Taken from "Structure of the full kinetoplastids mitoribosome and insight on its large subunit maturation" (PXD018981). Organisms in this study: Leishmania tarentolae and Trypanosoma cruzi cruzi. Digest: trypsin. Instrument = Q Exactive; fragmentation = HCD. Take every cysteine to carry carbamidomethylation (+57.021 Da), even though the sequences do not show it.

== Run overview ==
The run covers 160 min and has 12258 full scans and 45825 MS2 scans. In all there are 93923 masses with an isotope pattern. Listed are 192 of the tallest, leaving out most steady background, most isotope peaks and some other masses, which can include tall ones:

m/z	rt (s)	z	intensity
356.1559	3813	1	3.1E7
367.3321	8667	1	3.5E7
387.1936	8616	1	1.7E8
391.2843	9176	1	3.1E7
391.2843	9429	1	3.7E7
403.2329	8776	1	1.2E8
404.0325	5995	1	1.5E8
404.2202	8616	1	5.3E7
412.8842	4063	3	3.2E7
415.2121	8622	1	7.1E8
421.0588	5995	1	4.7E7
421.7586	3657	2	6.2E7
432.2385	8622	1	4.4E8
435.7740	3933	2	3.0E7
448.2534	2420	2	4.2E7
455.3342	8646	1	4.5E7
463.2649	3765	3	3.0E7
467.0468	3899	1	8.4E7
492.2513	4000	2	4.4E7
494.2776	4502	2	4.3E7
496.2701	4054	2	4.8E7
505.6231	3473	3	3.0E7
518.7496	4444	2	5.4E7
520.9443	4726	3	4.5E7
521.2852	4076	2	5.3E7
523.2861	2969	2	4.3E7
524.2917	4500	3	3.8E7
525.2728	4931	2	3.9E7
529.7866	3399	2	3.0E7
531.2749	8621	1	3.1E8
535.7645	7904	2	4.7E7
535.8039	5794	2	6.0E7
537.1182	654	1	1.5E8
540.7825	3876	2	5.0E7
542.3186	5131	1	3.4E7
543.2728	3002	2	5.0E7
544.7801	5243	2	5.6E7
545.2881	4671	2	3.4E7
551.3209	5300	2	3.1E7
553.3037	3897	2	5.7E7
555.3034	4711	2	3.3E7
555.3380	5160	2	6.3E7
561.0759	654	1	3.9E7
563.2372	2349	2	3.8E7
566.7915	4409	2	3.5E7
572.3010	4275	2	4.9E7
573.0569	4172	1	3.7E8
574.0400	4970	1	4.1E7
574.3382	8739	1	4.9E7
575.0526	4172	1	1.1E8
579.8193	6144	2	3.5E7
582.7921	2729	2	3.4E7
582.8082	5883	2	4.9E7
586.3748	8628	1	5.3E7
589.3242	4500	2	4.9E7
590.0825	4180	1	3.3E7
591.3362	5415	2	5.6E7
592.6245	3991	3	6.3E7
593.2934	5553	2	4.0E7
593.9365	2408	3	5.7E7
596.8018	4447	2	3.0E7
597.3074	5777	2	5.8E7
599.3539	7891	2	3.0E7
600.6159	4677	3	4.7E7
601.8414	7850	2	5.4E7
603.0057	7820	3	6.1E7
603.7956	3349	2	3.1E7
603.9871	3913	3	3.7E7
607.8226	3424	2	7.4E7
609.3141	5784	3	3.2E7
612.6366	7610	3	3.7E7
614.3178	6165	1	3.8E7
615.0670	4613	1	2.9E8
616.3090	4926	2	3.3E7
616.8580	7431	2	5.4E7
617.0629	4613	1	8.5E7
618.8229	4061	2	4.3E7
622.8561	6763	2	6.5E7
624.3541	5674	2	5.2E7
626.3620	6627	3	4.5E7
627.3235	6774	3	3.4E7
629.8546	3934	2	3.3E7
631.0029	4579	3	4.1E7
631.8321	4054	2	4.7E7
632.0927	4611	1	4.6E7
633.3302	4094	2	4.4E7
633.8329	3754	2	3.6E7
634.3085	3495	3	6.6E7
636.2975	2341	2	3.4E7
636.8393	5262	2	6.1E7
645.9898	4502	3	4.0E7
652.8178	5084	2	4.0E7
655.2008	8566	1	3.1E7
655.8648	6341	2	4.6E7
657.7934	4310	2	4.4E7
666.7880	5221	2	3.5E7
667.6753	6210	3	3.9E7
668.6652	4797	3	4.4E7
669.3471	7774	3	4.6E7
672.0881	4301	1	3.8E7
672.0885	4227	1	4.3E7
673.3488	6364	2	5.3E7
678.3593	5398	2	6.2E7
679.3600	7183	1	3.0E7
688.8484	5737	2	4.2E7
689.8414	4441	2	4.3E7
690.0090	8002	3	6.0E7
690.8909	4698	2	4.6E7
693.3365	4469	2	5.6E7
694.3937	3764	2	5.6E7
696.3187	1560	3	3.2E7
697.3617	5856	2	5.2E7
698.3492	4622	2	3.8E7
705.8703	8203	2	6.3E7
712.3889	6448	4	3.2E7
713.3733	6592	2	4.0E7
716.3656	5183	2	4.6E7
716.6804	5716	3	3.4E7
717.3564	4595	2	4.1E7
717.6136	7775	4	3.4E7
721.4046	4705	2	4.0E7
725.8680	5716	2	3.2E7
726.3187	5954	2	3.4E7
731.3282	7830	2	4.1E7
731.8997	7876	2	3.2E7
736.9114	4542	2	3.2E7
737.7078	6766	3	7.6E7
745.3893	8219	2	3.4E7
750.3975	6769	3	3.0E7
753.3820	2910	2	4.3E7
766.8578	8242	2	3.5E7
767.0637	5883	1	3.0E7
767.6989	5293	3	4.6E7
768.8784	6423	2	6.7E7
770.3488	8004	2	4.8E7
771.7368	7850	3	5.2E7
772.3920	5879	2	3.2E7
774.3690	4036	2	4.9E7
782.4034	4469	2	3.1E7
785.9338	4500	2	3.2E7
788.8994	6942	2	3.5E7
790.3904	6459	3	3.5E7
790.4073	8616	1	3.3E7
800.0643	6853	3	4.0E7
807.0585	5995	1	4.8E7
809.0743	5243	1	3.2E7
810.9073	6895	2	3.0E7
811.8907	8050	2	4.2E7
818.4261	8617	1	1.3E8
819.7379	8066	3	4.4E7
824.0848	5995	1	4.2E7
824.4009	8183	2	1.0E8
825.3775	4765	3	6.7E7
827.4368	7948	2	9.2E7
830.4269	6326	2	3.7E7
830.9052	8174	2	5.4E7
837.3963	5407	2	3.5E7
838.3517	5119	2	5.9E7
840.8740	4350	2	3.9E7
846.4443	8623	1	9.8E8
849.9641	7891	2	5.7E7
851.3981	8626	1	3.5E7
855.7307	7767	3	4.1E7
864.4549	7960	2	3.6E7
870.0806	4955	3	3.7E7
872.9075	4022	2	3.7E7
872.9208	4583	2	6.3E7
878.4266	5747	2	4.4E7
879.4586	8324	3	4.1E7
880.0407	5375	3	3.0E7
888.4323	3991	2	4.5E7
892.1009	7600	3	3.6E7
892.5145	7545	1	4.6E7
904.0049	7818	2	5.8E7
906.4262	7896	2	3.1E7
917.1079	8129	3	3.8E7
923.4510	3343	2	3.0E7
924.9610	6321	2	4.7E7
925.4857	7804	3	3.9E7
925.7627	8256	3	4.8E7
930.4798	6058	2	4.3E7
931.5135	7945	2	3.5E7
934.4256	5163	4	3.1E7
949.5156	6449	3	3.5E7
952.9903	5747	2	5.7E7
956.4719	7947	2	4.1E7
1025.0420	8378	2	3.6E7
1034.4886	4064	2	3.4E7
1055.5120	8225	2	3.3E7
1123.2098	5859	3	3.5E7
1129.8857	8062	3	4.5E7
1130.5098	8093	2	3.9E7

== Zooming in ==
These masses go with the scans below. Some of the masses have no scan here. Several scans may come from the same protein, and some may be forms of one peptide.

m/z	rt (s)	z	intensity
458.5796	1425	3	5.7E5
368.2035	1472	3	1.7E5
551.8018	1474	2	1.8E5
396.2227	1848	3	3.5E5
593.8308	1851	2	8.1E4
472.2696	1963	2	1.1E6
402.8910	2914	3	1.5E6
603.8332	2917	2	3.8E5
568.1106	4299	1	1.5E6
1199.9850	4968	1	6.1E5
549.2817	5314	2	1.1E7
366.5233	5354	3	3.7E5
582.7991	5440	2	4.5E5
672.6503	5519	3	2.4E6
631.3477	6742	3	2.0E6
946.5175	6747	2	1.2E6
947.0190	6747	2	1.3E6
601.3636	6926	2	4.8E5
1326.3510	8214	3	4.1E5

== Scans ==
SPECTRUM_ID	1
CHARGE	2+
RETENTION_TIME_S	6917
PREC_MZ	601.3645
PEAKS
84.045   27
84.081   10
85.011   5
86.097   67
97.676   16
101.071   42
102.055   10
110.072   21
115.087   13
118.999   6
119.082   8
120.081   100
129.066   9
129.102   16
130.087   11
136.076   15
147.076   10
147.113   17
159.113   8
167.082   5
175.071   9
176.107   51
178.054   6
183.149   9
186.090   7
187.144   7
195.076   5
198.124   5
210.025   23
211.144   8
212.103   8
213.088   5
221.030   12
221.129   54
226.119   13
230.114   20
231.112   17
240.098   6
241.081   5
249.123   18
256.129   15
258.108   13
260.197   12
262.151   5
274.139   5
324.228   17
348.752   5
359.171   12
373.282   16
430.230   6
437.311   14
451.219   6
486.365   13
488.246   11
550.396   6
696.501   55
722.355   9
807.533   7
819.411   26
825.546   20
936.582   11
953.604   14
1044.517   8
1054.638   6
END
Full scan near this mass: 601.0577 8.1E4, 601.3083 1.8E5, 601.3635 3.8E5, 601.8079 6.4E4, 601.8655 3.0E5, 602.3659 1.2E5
Peptide call: FTQEPILLLK
Conf.: secure
Ion assignments: imm. E-H2O = 84.05; imm. K-NH3 = 84.08; imm. L/I = 86.10; imm. Q = 101.07; imm. E = 102.06; imm. F = 120.08; y1-H2O = 129.10; y1-NH3 = 130.09; y1 = 147.11; internal-PI-CO = 183.15; internal-PI = 211.14; internal-TQ-H2O = 212.10; a2 = 221.13; internal-TQ = 230.11; b2-H2O = 231.11; internal-QE-H2O = 240.10; b2 = 249.12; internal-QE = 258.11; y2 = 260.20; internal-PIL = 324.23; y6++ = 348.75; b3-H2O = 359.17; y3 = 373.28; internal-PILL = 437.31; y4 = 486.37; internal-PILLL = 550.40; y6 = 696.50; y7-H2O = 807.53; y7 = 825.55; y8-NH3 = 936.58; y8 = 953.60

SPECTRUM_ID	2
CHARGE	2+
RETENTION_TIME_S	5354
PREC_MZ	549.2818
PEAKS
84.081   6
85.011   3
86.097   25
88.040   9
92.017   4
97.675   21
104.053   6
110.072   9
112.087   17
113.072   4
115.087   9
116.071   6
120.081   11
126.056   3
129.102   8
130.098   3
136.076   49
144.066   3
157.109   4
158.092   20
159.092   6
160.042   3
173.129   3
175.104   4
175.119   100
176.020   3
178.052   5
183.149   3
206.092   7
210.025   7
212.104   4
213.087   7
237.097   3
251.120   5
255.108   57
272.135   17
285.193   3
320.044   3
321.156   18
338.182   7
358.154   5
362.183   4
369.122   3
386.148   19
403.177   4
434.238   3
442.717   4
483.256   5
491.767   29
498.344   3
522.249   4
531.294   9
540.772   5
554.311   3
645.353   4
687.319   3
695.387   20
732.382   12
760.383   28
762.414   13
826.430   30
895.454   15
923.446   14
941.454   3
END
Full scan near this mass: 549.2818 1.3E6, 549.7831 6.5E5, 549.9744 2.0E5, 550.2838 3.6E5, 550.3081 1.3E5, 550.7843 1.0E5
Peptide call: DRMFPLYR
Conf.: secure
Ion assignments: imm. L/I = 86.10; a1 = 88.04; imm. M = 104.05; imm. R-NH3 = 112.09; imm. F = 120.08; imm. Y = 136.08; y1-H2O = 157.11; y1-NH3 = 158.09; y1 = 175.12; b2-NH3 = 255.11; b2 = 272.14; y2-NH3 = 321.16; y2 = 338.18; b3-NH3 = 386.15; b3 = 403.18; y3-NH3 = 434.24; y7-NH3++ = 483.26; y7++ = 491.77; y4-NH3 = 531.29; precursor-NH3++ = 540.77; y5 = 695.39; a6 = 732.38; b6 = 760.38; y6 = 826.43; a7 = 895.45; b7 = 923.45

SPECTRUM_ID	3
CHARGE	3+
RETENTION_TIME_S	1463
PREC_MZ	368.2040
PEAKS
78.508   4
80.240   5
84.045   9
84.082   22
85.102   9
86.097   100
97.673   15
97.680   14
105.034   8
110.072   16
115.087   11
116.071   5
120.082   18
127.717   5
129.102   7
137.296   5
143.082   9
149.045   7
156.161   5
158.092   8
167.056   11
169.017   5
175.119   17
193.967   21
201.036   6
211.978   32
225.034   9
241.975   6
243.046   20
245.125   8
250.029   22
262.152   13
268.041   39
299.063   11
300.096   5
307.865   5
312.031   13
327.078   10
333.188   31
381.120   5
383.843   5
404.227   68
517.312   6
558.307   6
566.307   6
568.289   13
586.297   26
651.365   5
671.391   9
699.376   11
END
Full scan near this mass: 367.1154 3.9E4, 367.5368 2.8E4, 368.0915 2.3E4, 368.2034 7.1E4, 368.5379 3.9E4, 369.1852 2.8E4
Peptide call: TSRPGSLAASR
Conf.: secure
Ion assignments: imm. L/I = 86.10; internal-AA-CO = 115.09; internal-AA = 143.08; y1-NH3 = 158.09; y1 = 175.12; y2-NH3 = 245.13; y2 = 262.15; y3 = 333.19; y4 = 404.23; y5 = 517.31; b6-H2O = 568.29; b6 = 586.30; b7 = 699.38

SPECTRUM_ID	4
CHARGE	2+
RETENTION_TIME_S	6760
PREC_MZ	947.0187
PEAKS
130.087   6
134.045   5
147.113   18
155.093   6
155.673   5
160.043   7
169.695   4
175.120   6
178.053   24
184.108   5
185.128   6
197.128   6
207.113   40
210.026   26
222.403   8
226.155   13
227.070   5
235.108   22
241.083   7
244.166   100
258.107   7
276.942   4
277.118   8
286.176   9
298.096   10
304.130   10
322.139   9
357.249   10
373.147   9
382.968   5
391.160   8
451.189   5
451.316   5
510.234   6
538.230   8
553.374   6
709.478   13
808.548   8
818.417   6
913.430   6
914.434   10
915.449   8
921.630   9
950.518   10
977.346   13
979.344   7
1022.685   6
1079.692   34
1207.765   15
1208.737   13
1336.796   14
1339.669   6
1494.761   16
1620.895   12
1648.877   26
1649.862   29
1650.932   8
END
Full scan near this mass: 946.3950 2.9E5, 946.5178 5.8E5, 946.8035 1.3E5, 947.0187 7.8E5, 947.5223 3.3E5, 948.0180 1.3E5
Peptide call: SFSSFEQGTLVRPVLPK isolated at M+1
Conf.: secure
Ion assignments: y1-NH3 = 130.09; y1 = 147.11; internal-PV = 197.13; a2 = 207.11; y2-H2O = 226.16; b2 = 235.11; y2 = 244.17; internal-EQ = 258.11; internal-FE = 277.12; b3-H2O = 304.13; b3 = 322.14; y3 = 357.25; b4-H2O = 391.16; b5-H2O = 538.23; y5 = 553.37; y6 = 709.48; y7 = 808.55; y8 = 921.63; y9 = 1022.69; y10 = 1079.69; y11 = 1207.77; y12 = 1336.80; b12 = 1339.67; b15 = 1648.88

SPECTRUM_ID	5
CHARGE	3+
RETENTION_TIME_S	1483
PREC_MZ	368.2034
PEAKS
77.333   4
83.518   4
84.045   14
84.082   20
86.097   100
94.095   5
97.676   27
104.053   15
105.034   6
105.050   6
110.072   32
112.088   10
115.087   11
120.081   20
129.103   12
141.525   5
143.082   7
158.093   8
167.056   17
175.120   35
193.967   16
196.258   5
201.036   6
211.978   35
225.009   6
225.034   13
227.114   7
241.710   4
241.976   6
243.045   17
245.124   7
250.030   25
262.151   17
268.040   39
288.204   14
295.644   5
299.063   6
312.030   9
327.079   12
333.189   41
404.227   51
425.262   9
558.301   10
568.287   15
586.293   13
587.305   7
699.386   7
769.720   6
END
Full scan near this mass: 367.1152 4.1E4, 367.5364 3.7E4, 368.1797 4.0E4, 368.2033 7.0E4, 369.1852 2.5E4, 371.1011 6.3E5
Same precursor as scan 3 and at about the same time. Shared peaks include that scan's b6, b7, y1, y2, y3 and y4.
Peptide call: TSRPGSLAASR
Conf.: secure
Ion assignments: imm. L/I = 86.10; imm. R-NH3 = 112.09; y1-NH3 = 158.09; y1 = 175.12; y2-NH3 = 245.12; y2 = 262.15; y3 = 333.19; y4 = 404.23; a6 = 558.30; b6-H2O = 568.29; b6 = 586.29; b7 = 699.39

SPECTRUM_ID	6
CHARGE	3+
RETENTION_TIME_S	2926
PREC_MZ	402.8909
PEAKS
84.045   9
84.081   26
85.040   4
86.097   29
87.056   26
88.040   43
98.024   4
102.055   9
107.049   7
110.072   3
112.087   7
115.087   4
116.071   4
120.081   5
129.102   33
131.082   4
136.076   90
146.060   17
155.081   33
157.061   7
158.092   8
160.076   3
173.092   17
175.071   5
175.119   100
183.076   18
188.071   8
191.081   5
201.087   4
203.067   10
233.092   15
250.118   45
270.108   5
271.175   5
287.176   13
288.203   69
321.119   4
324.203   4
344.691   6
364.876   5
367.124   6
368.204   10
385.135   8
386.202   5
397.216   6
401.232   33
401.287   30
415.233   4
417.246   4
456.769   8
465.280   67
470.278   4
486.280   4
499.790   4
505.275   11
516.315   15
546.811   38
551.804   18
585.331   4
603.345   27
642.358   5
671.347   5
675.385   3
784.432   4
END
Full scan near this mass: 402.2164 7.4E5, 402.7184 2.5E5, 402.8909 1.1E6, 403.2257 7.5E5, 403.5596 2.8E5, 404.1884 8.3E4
Peptide call: NYKLDRELR
Conf.: secure
Ion assignments: imm. E-H2O = 84.05; imm. K-NH3 = 84.08; imm. L/I = 86.10; a1 = 87.06; imm. D = 88.04; imm. E = 102.06; imm. R-NH3 = 112.09; imm. Y = 136.08; y1-NH3 = 158.09; y1 = 175.12; a2 = 250.12; y2-NH3 = 271.18; y4++ = 287.18; y2 = 288.20; y5++ = 344.69; y8+++ = 364.88; precursor-NH3+++ = 397.22; y6++ = 401.23; y3 = 417.25; y7-NH3++ = 456.77; y7++ = 465.28; y8++ = 546.81; y5-NH3 = 671.35; y6-NH3 = 784.43

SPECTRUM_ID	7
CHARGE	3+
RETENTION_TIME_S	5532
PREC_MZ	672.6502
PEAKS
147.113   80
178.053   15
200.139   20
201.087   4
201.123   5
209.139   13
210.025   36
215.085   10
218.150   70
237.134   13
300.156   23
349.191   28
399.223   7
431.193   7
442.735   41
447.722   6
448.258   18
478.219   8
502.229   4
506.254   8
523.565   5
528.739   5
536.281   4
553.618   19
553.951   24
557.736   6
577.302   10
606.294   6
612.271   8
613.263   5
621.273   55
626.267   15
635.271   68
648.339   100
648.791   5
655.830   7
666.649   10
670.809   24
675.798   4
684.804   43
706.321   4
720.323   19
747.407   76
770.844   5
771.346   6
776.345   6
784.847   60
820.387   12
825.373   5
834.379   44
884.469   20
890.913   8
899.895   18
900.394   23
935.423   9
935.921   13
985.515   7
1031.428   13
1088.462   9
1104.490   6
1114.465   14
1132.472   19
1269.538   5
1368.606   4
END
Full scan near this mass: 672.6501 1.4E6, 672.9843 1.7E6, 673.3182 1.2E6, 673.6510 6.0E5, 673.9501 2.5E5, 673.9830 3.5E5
Peptide call: not identified

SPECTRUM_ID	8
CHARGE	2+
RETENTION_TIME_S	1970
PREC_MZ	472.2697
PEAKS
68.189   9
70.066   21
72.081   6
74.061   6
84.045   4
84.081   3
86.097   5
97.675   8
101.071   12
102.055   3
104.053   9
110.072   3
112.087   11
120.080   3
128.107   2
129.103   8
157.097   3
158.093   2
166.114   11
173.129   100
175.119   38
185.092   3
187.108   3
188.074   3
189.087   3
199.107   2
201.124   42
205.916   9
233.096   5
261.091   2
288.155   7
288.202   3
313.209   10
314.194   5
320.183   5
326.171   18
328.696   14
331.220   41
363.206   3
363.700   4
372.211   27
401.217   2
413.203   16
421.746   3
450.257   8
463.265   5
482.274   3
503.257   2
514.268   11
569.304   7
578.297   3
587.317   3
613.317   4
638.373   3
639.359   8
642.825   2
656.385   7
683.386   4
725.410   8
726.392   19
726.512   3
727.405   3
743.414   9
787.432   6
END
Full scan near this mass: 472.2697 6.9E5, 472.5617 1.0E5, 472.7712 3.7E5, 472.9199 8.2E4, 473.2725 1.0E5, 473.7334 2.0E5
Peptide call: TVSPLDRR
Conf.: secure
Ion assignments: imm. P = 70.07; imm. V = 72.08; a1 = 74.06; imm. L/I = 86.10; imm. R-NH3 = 112.09; internal-SP-CO = 157.10; y1-NH3 = 158.09; a2 = 173.13; y1 = 175.12; internal-SP = 185.09; internal-VS = 187.11; b2 = 201.12; b3 = 288.16; y2-H2O = 313.21; y2-NH3 = 314.19; y5-NH3++ = 320.18; internal-PLD = 326.17; y5++ = 328.70; y2 = 331.22; y6-H2O++ = 363.21; y6-NH3++ = 363.70; y6++ = 372.21; internal-SPLD = 413.20; y7++ = 421.75; precursor-H2O++ = 463.27; internal-PLDR = 482.27; b6 = 613.32; y5-H2O = 638.37; y5-NH3 = 639.36; y5 = 656.39; y6-H2O = 725.41; y6-NH3 = 726.39; y6 = 743.41

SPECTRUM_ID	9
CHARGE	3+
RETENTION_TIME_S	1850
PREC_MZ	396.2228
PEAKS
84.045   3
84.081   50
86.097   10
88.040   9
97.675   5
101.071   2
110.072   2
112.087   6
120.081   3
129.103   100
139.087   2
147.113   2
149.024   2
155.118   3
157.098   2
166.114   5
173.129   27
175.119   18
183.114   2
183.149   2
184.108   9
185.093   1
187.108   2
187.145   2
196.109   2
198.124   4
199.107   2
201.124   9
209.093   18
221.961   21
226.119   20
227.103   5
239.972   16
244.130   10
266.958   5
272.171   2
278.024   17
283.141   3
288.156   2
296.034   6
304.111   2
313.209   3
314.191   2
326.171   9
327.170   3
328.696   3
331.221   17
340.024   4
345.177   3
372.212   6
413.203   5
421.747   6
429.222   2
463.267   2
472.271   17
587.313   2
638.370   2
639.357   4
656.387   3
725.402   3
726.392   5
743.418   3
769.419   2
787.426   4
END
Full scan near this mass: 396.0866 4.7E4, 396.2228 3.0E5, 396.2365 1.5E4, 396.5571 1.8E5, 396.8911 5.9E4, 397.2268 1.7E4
Against scan 8, the neutral mass is about 243.12 Da heavier. Recurring here: that scan's y1, y2, y5, y5++, y6, y6++ and y7++.
Peptide call: DKTVSPLDRR
Conf.: secure
Ion assignments: imm. K-NH3 = 84.08; imm. L/I = 86.10; a1 = 88.04; imm. R-NH3 = 112.09; y2++ = 166.11; y1 = 175.12; b2-H2O = 226.12; b2-NH3 = 227.10; b2 = 244.13; internal-TVS = 288.16; y2-H2O = 313.21; y2-NH3 = 314.19; internal-PLD = 326.17; b3-H2O = 327.17; y5++ = 328.70; y2 = 331.22; b3 = 345.18; y6++ = 372.21; internal-SPLD = 413.20; y7++ = 421.75; y3-NH3 = 429.22; y8-H2O++ = 463.27; y8++ = 472.27; y5-H2O = 638.37; y5-NH3 = 639.36; y5 = 656.39; y6-H2O = 725.40; y6-NH3 = 726.39; y6 = 743.42

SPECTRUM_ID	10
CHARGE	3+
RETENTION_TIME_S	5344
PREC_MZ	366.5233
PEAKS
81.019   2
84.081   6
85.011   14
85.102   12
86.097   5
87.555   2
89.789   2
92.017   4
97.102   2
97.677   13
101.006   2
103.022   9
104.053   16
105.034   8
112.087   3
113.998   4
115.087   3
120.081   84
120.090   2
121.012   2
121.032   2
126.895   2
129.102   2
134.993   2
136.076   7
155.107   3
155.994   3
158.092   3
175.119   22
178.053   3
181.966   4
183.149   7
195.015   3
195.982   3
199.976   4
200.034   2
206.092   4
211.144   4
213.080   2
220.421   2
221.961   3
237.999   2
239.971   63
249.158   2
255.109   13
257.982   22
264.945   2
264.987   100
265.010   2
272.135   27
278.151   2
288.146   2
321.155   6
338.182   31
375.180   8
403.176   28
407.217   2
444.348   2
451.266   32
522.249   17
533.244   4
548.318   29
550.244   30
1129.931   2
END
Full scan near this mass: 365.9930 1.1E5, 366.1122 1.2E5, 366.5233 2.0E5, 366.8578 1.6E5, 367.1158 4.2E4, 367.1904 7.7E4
The same neutral mass as scan 2, in a different charge state and at about the same time. The peaks in common include that scan's b2, b3, y1 and y2.
Peptide call: DRMFPLYR
Conf.: secure
Ion assignments: imm. L/I = 86.10; imm. M = 104.05; imm. R-NH3 = 112.09; imm. F = 120.08; imm. Y = 136.08; y1-NH3 = 158.09; y1 = 175.12; internal-PL-CO = 183.15; internal-PL = 211.14; b2-NH3 = 255.11; b2 = 272.14; y2-NH3 = 321.16; y2 = 338.18; a3 = 375.18; b3 = 403.18; y3 = 451.27; a4 = 522.25; y4 = 548.32; b4 = 550.24

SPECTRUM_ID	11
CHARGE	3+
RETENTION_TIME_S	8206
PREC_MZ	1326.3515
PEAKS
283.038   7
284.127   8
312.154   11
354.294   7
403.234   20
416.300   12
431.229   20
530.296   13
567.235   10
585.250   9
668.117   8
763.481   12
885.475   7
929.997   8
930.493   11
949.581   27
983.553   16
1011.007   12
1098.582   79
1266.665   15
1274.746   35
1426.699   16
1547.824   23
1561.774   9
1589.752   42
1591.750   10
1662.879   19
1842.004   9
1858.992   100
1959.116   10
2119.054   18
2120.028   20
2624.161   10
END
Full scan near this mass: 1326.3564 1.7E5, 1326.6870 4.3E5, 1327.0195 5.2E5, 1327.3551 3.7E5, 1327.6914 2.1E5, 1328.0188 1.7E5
Peptide call: LSLRPESTVDPACYPLGYVPVDGSEPIDSVYALLKR
Conf.: probable
Ion assignments: internal-VDP = 312.15; y3 = 416.30; internal-YPLG = 431.23; internal-PLGYV = 530.30; internal-PVDGSE = 585.25; y6 = 763.48; y17++ = 930.00; y17++ 13C = 930.49; y8 = 949.58; b9 = 983.55; b10 = 1098.58; b12 = 1266.67; y11 = 1274.75; b13 = 1426.70; y14 = 1547.82; a14 = 1561.77; b14 = 1589.75; y15 = 1662.88; y17 = 1858.99; b19 = 2119.05

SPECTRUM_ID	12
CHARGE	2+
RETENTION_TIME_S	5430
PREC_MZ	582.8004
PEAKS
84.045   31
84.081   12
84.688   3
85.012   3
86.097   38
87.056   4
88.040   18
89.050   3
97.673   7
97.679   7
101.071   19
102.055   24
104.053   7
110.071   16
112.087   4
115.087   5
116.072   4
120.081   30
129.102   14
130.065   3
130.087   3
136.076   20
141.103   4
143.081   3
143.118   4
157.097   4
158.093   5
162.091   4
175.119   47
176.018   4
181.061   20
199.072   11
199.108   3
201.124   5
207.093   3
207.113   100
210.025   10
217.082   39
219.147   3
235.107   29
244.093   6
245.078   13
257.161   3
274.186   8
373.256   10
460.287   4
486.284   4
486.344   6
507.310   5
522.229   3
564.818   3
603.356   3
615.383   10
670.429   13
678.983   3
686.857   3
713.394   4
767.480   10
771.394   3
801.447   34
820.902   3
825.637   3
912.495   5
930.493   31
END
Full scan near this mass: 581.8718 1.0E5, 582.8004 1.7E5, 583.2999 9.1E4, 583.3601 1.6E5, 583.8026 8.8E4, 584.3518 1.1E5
Peptide call: SFEGEELVVR
Conf.: secure
Ion assignments: imm. E-H2O = 84.05; imm. L/I = 86.10; imm. E = 102.06; imm. R-NH3 = 112.09; imm. F = 120.08; y1-NH3 = 158.09; y1 = 175.12; a2 = 207.11; b2 = 235.11; y2-NH3 = 257.16; y2 = 274.19; y3 = 373.26; y4 = 486.34; y5 = 615.38; y7 = 801.45; y8 = 930.49

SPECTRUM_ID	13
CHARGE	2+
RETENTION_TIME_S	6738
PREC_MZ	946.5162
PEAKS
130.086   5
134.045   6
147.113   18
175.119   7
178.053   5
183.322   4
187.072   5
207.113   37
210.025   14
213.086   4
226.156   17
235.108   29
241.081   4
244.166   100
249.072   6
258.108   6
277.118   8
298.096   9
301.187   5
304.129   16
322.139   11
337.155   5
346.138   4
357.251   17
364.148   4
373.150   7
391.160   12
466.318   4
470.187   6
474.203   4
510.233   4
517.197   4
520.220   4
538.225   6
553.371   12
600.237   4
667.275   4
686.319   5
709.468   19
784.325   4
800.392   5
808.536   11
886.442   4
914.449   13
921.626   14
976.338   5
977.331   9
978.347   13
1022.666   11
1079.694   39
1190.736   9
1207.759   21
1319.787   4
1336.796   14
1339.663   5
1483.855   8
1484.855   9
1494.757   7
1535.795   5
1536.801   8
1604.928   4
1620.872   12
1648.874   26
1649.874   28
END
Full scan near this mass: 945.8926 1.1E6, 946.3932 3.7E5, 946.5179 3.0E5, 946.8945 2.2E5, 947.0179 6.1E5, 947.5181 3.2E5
Peptide call: SFSSFEQGTLVRPVLPK
Conf.: secure
Ion assignments: y1-NH3 = 130.09; y1 = 147.11; a2 = 207.11; y2-H2O = 226.16; b2 = 235.11; y2 = 244.17; internal-EQ = 258.11; internal-FE = 277.12; b3-H2O = 304.13; b3 = 322.14; internal-SFE-H2O = 346.14; y3 = 357.25; internal-SFE = 364.15; b4-H2O = 391.16; b5-H2O = 538.23; y5 = 553.37; b6-H2O = 667.28; y6 = 709.47; y7 = 808.54; y8 = 921.63; y9 = 1022.67; y10 = 1079.69; y11-NH3 = 1190.74; y11 = 1207.76; y12 = 1336.80; b12 = 1339.66; y13 = 1483.86; y13 13C = 1484.86; b14 = 1535.80; b14 13C = 1536.80; a15 = 1620.87; b15 = 1648.87; b15 13C = 1649.87

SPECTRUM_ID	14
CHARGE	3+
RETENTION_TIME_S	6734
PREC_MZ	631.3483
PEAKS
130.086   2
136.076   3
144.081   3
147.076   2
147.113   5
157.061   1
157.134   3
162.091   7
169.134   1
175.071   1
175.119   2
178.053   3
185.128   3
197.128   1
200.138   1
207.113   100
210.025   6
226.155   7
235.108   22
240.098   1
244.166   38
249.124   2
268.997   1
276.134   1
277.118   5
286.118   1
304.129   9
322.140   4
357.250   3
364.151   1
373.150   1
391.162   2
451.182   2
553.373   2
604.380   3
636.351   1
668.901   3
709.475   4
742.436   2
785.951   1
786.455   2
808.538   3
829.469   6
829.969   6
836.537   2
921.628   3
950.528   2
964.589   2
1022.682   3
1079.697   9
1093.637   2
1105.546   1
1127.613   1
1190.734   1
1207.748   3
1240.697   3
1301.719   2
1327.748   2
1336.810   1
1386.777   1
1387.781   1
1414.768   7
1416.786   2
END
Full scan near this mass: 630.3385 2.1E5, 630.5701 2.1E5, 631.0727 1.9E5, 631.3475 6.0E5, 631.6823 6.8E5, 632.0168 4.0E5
Same neutral mass as scan 13, in a different charge state and at about the same time. Recurring here: scan 13's y3, y5, y6, y7, y8, y9, y10 and y11.
Peptide call: SFSSFEQGTLVRPVLPK
Conf.: secure
Ion assignments: y1-NH3 = 130.09; internal-SS-CO = 147.08; y1 = 147.11; internal-SS-H2O = 157.06; internal-PV-CO = 169.13; internal-SS = 175.07; internal-PV = 197.13; a2 = 207.11; y2-H2O = 226.16; b2 = 235.11; y2 = 244.17; internal-FE-CO = 249.12; internal-FE = 277.12; b3-H2O = 304.13; b3 = 322.14; y3 = 357.25; internal-SFE = 364.15; b4-H2O = 391.16; internal-SSFE = 451.18; y5 = 553.37; y11++ = 604.38; y12++ = 668.90; y6 = 709.48; y13++ = 742.44; y14++ = 785.95; y14++ 13C = 786.46; y7 = 808.54; y15++ = 829.47; y15++ 13C = 829.97; y8 = 921.63; y9 = 1022.68; y10 = 1079.70; y11-NH3 = 1190.73; y11 = 1207.75

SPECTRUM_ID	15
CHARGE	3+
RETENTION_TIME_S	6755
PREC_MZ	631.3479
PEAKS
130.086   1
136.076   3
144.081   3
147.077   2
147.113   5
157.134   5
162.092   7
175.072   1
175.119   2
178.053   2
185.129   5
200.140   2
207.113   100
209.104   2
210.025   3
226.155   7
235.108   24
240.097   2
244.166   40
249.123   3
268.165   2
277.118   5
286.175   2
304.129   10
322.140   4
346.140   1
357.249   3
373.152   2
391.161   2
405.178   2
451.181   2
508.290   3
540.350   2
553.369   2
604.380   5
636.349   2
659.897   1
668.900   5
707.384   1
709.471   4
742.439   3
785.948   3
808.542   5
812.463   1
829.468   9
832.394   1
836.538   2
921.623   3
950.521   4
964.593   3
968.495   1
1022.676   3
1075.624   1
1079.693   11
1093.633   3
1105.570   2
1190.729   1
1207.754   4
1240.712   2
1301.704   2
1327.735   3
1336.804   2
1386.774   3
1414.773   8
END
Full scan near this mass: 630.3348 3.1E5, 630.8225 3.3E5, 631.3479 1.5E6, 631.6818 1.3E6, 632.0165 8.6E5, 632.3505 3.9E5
The same precursor as scan 14 and at about the same time. Recurring here: that scan's y9, y10, y11, y11++, y12++, y13++, y14++ and y15++.
Peptide call: SFSSFEQGTLVRPVLPK
Conf.: secure
Ion assignments: y1-NH3 = 130.09; internal-SS-CO = 147.08; y1 = 147.11; internal-SS = 175.07; a2 = 207.11; y2-H2O = 226.16; b2 = 235.11; y2 = 244.17; internal-FE-CO = 249.12; internal-FE = 277.12; b3-H2O = 304.13; b3 = 322.14; y3 = 357.25; b4-H2O = 391.16; internal-FEQ = 405.18; internal-SSFE = 451.18; y10++ = 540.35; y5 = 553.37; y11++ = 604.38; y12-H2O++ = 659.90; y12++ = 668.90; y6 = 709.47; y13++ = 742.44; y14++ = 785.95; y7 = 808.54; y15++ = 829.47; y8 = 921.62; y9 = 1022.68; y10 = 1079.69; y11-NH3 = 1190.73; y11 = 1207.75; y12 = 1336.80

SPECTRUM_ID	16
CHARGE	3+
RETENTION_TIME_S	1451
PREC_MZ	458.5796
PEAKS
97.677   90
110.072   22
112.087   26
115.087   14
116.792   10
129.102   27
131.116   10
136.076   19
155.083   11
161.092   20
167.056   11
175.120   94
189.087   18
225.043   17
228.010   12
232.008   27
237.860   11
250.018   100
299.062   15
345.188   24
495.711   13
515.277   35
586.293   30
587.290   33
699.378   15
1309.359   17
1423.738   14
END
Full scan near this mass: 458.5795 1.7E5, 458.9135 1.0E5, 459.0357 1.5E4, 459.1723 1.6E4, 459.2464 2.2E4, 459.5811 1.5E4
Relative to scan 3, the neutral mass is about 271.13 Da heavier. The peaks in common include that scan's b6, b7 and y1.
Peptide call: TSRPGSLAASRDR
Conf.: probable
Ion assignments: imm. R-NH3 = 112.09; a2 = 161.09; y1 = 175.12; b2 = 189.09; b3 = 345.19; y10++ = 515.28; b6 = 586.29; y5-NH3 = 587.29; b7 = 699.38

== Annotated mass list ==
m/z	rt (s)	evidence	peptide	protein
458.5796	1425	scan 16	TSRPGSLAASRDR	Uncharacterized protein (A0A640KEX5)
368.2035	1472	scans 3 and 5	TSRPGSLAASR	Uncharacterized protein (A0A640KEX5)
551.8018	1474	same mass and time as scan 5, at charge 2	TSRPGSLAASR	Uncharacterized protein (A0A640KEX5)
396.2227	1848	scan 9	DKTVSPLDRR	Uncharacterized protein (A0A640KEX5)
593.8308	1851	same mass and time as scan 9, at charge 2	DKTVSPLDRR	Uncharacterized protein (A0A640KEX5)
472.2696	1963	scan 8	TVSPLDRR	Uncharacterized protein (A0A640KEX5)
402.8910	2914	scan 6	NYKLDRELR	Uncharacterized protein (A0A640KEX5)
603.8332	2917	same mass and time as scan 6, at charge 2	NYKLDRELR	Uncharacterized protein (A0A640KEX5)
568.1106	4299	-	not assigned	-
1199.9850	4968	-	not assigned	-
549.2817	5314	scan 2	DRMFPLYR	Uncharacterized protein (A0A640KEX5)
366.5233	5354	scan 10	DRMFPLYR	Uncharacterized protein (A0A640KEX5)
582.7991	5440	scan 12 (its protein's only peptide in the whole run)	SFEGEELVVR	P22 protein, putative (A0A640KMJ5) (rests on one peptide)
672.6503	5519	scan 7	not assigned	-
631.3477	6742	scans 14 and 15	SFSSFEQGTLVRPVLPK	Uncharacterized protein (A0A640KJM6)
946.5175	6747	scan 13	SFSSFEQGTLVRPVLPK	Uncharacterized protein (A0A640KJM6)
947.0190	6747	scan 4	SFSSFEQGTLVRPVLPK isolated at M+1	Uncharacterized protein (A0A640KJM6)
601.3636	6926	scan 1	FTQEPILLLK	Uncharacterized protein (A0A640KJM6)
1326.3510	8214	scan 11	LSLRPESTVDPACYPLGYVPVDGSEPIDSVYALLKR	Uncharacterized protein (A0A640KJM6)

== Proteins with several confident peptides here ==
- Scans 1, 4, 11, 13, 14 and 15: 3 peptides of Uncharacterized protein (LtaPh_2800100, A0A640KJM6). These scans cover residues 17-52, 170-186 and 202-211 of its 550 residues.
- Scans 2, 3, 5, 6, 8, 9, 10 and 16: 6 peptides of Uncharacterized protein (LtaPh_0704300, A0A640KEX5). These scans cover residues 18-27, 71-89 and 91-99 of its 109 residues.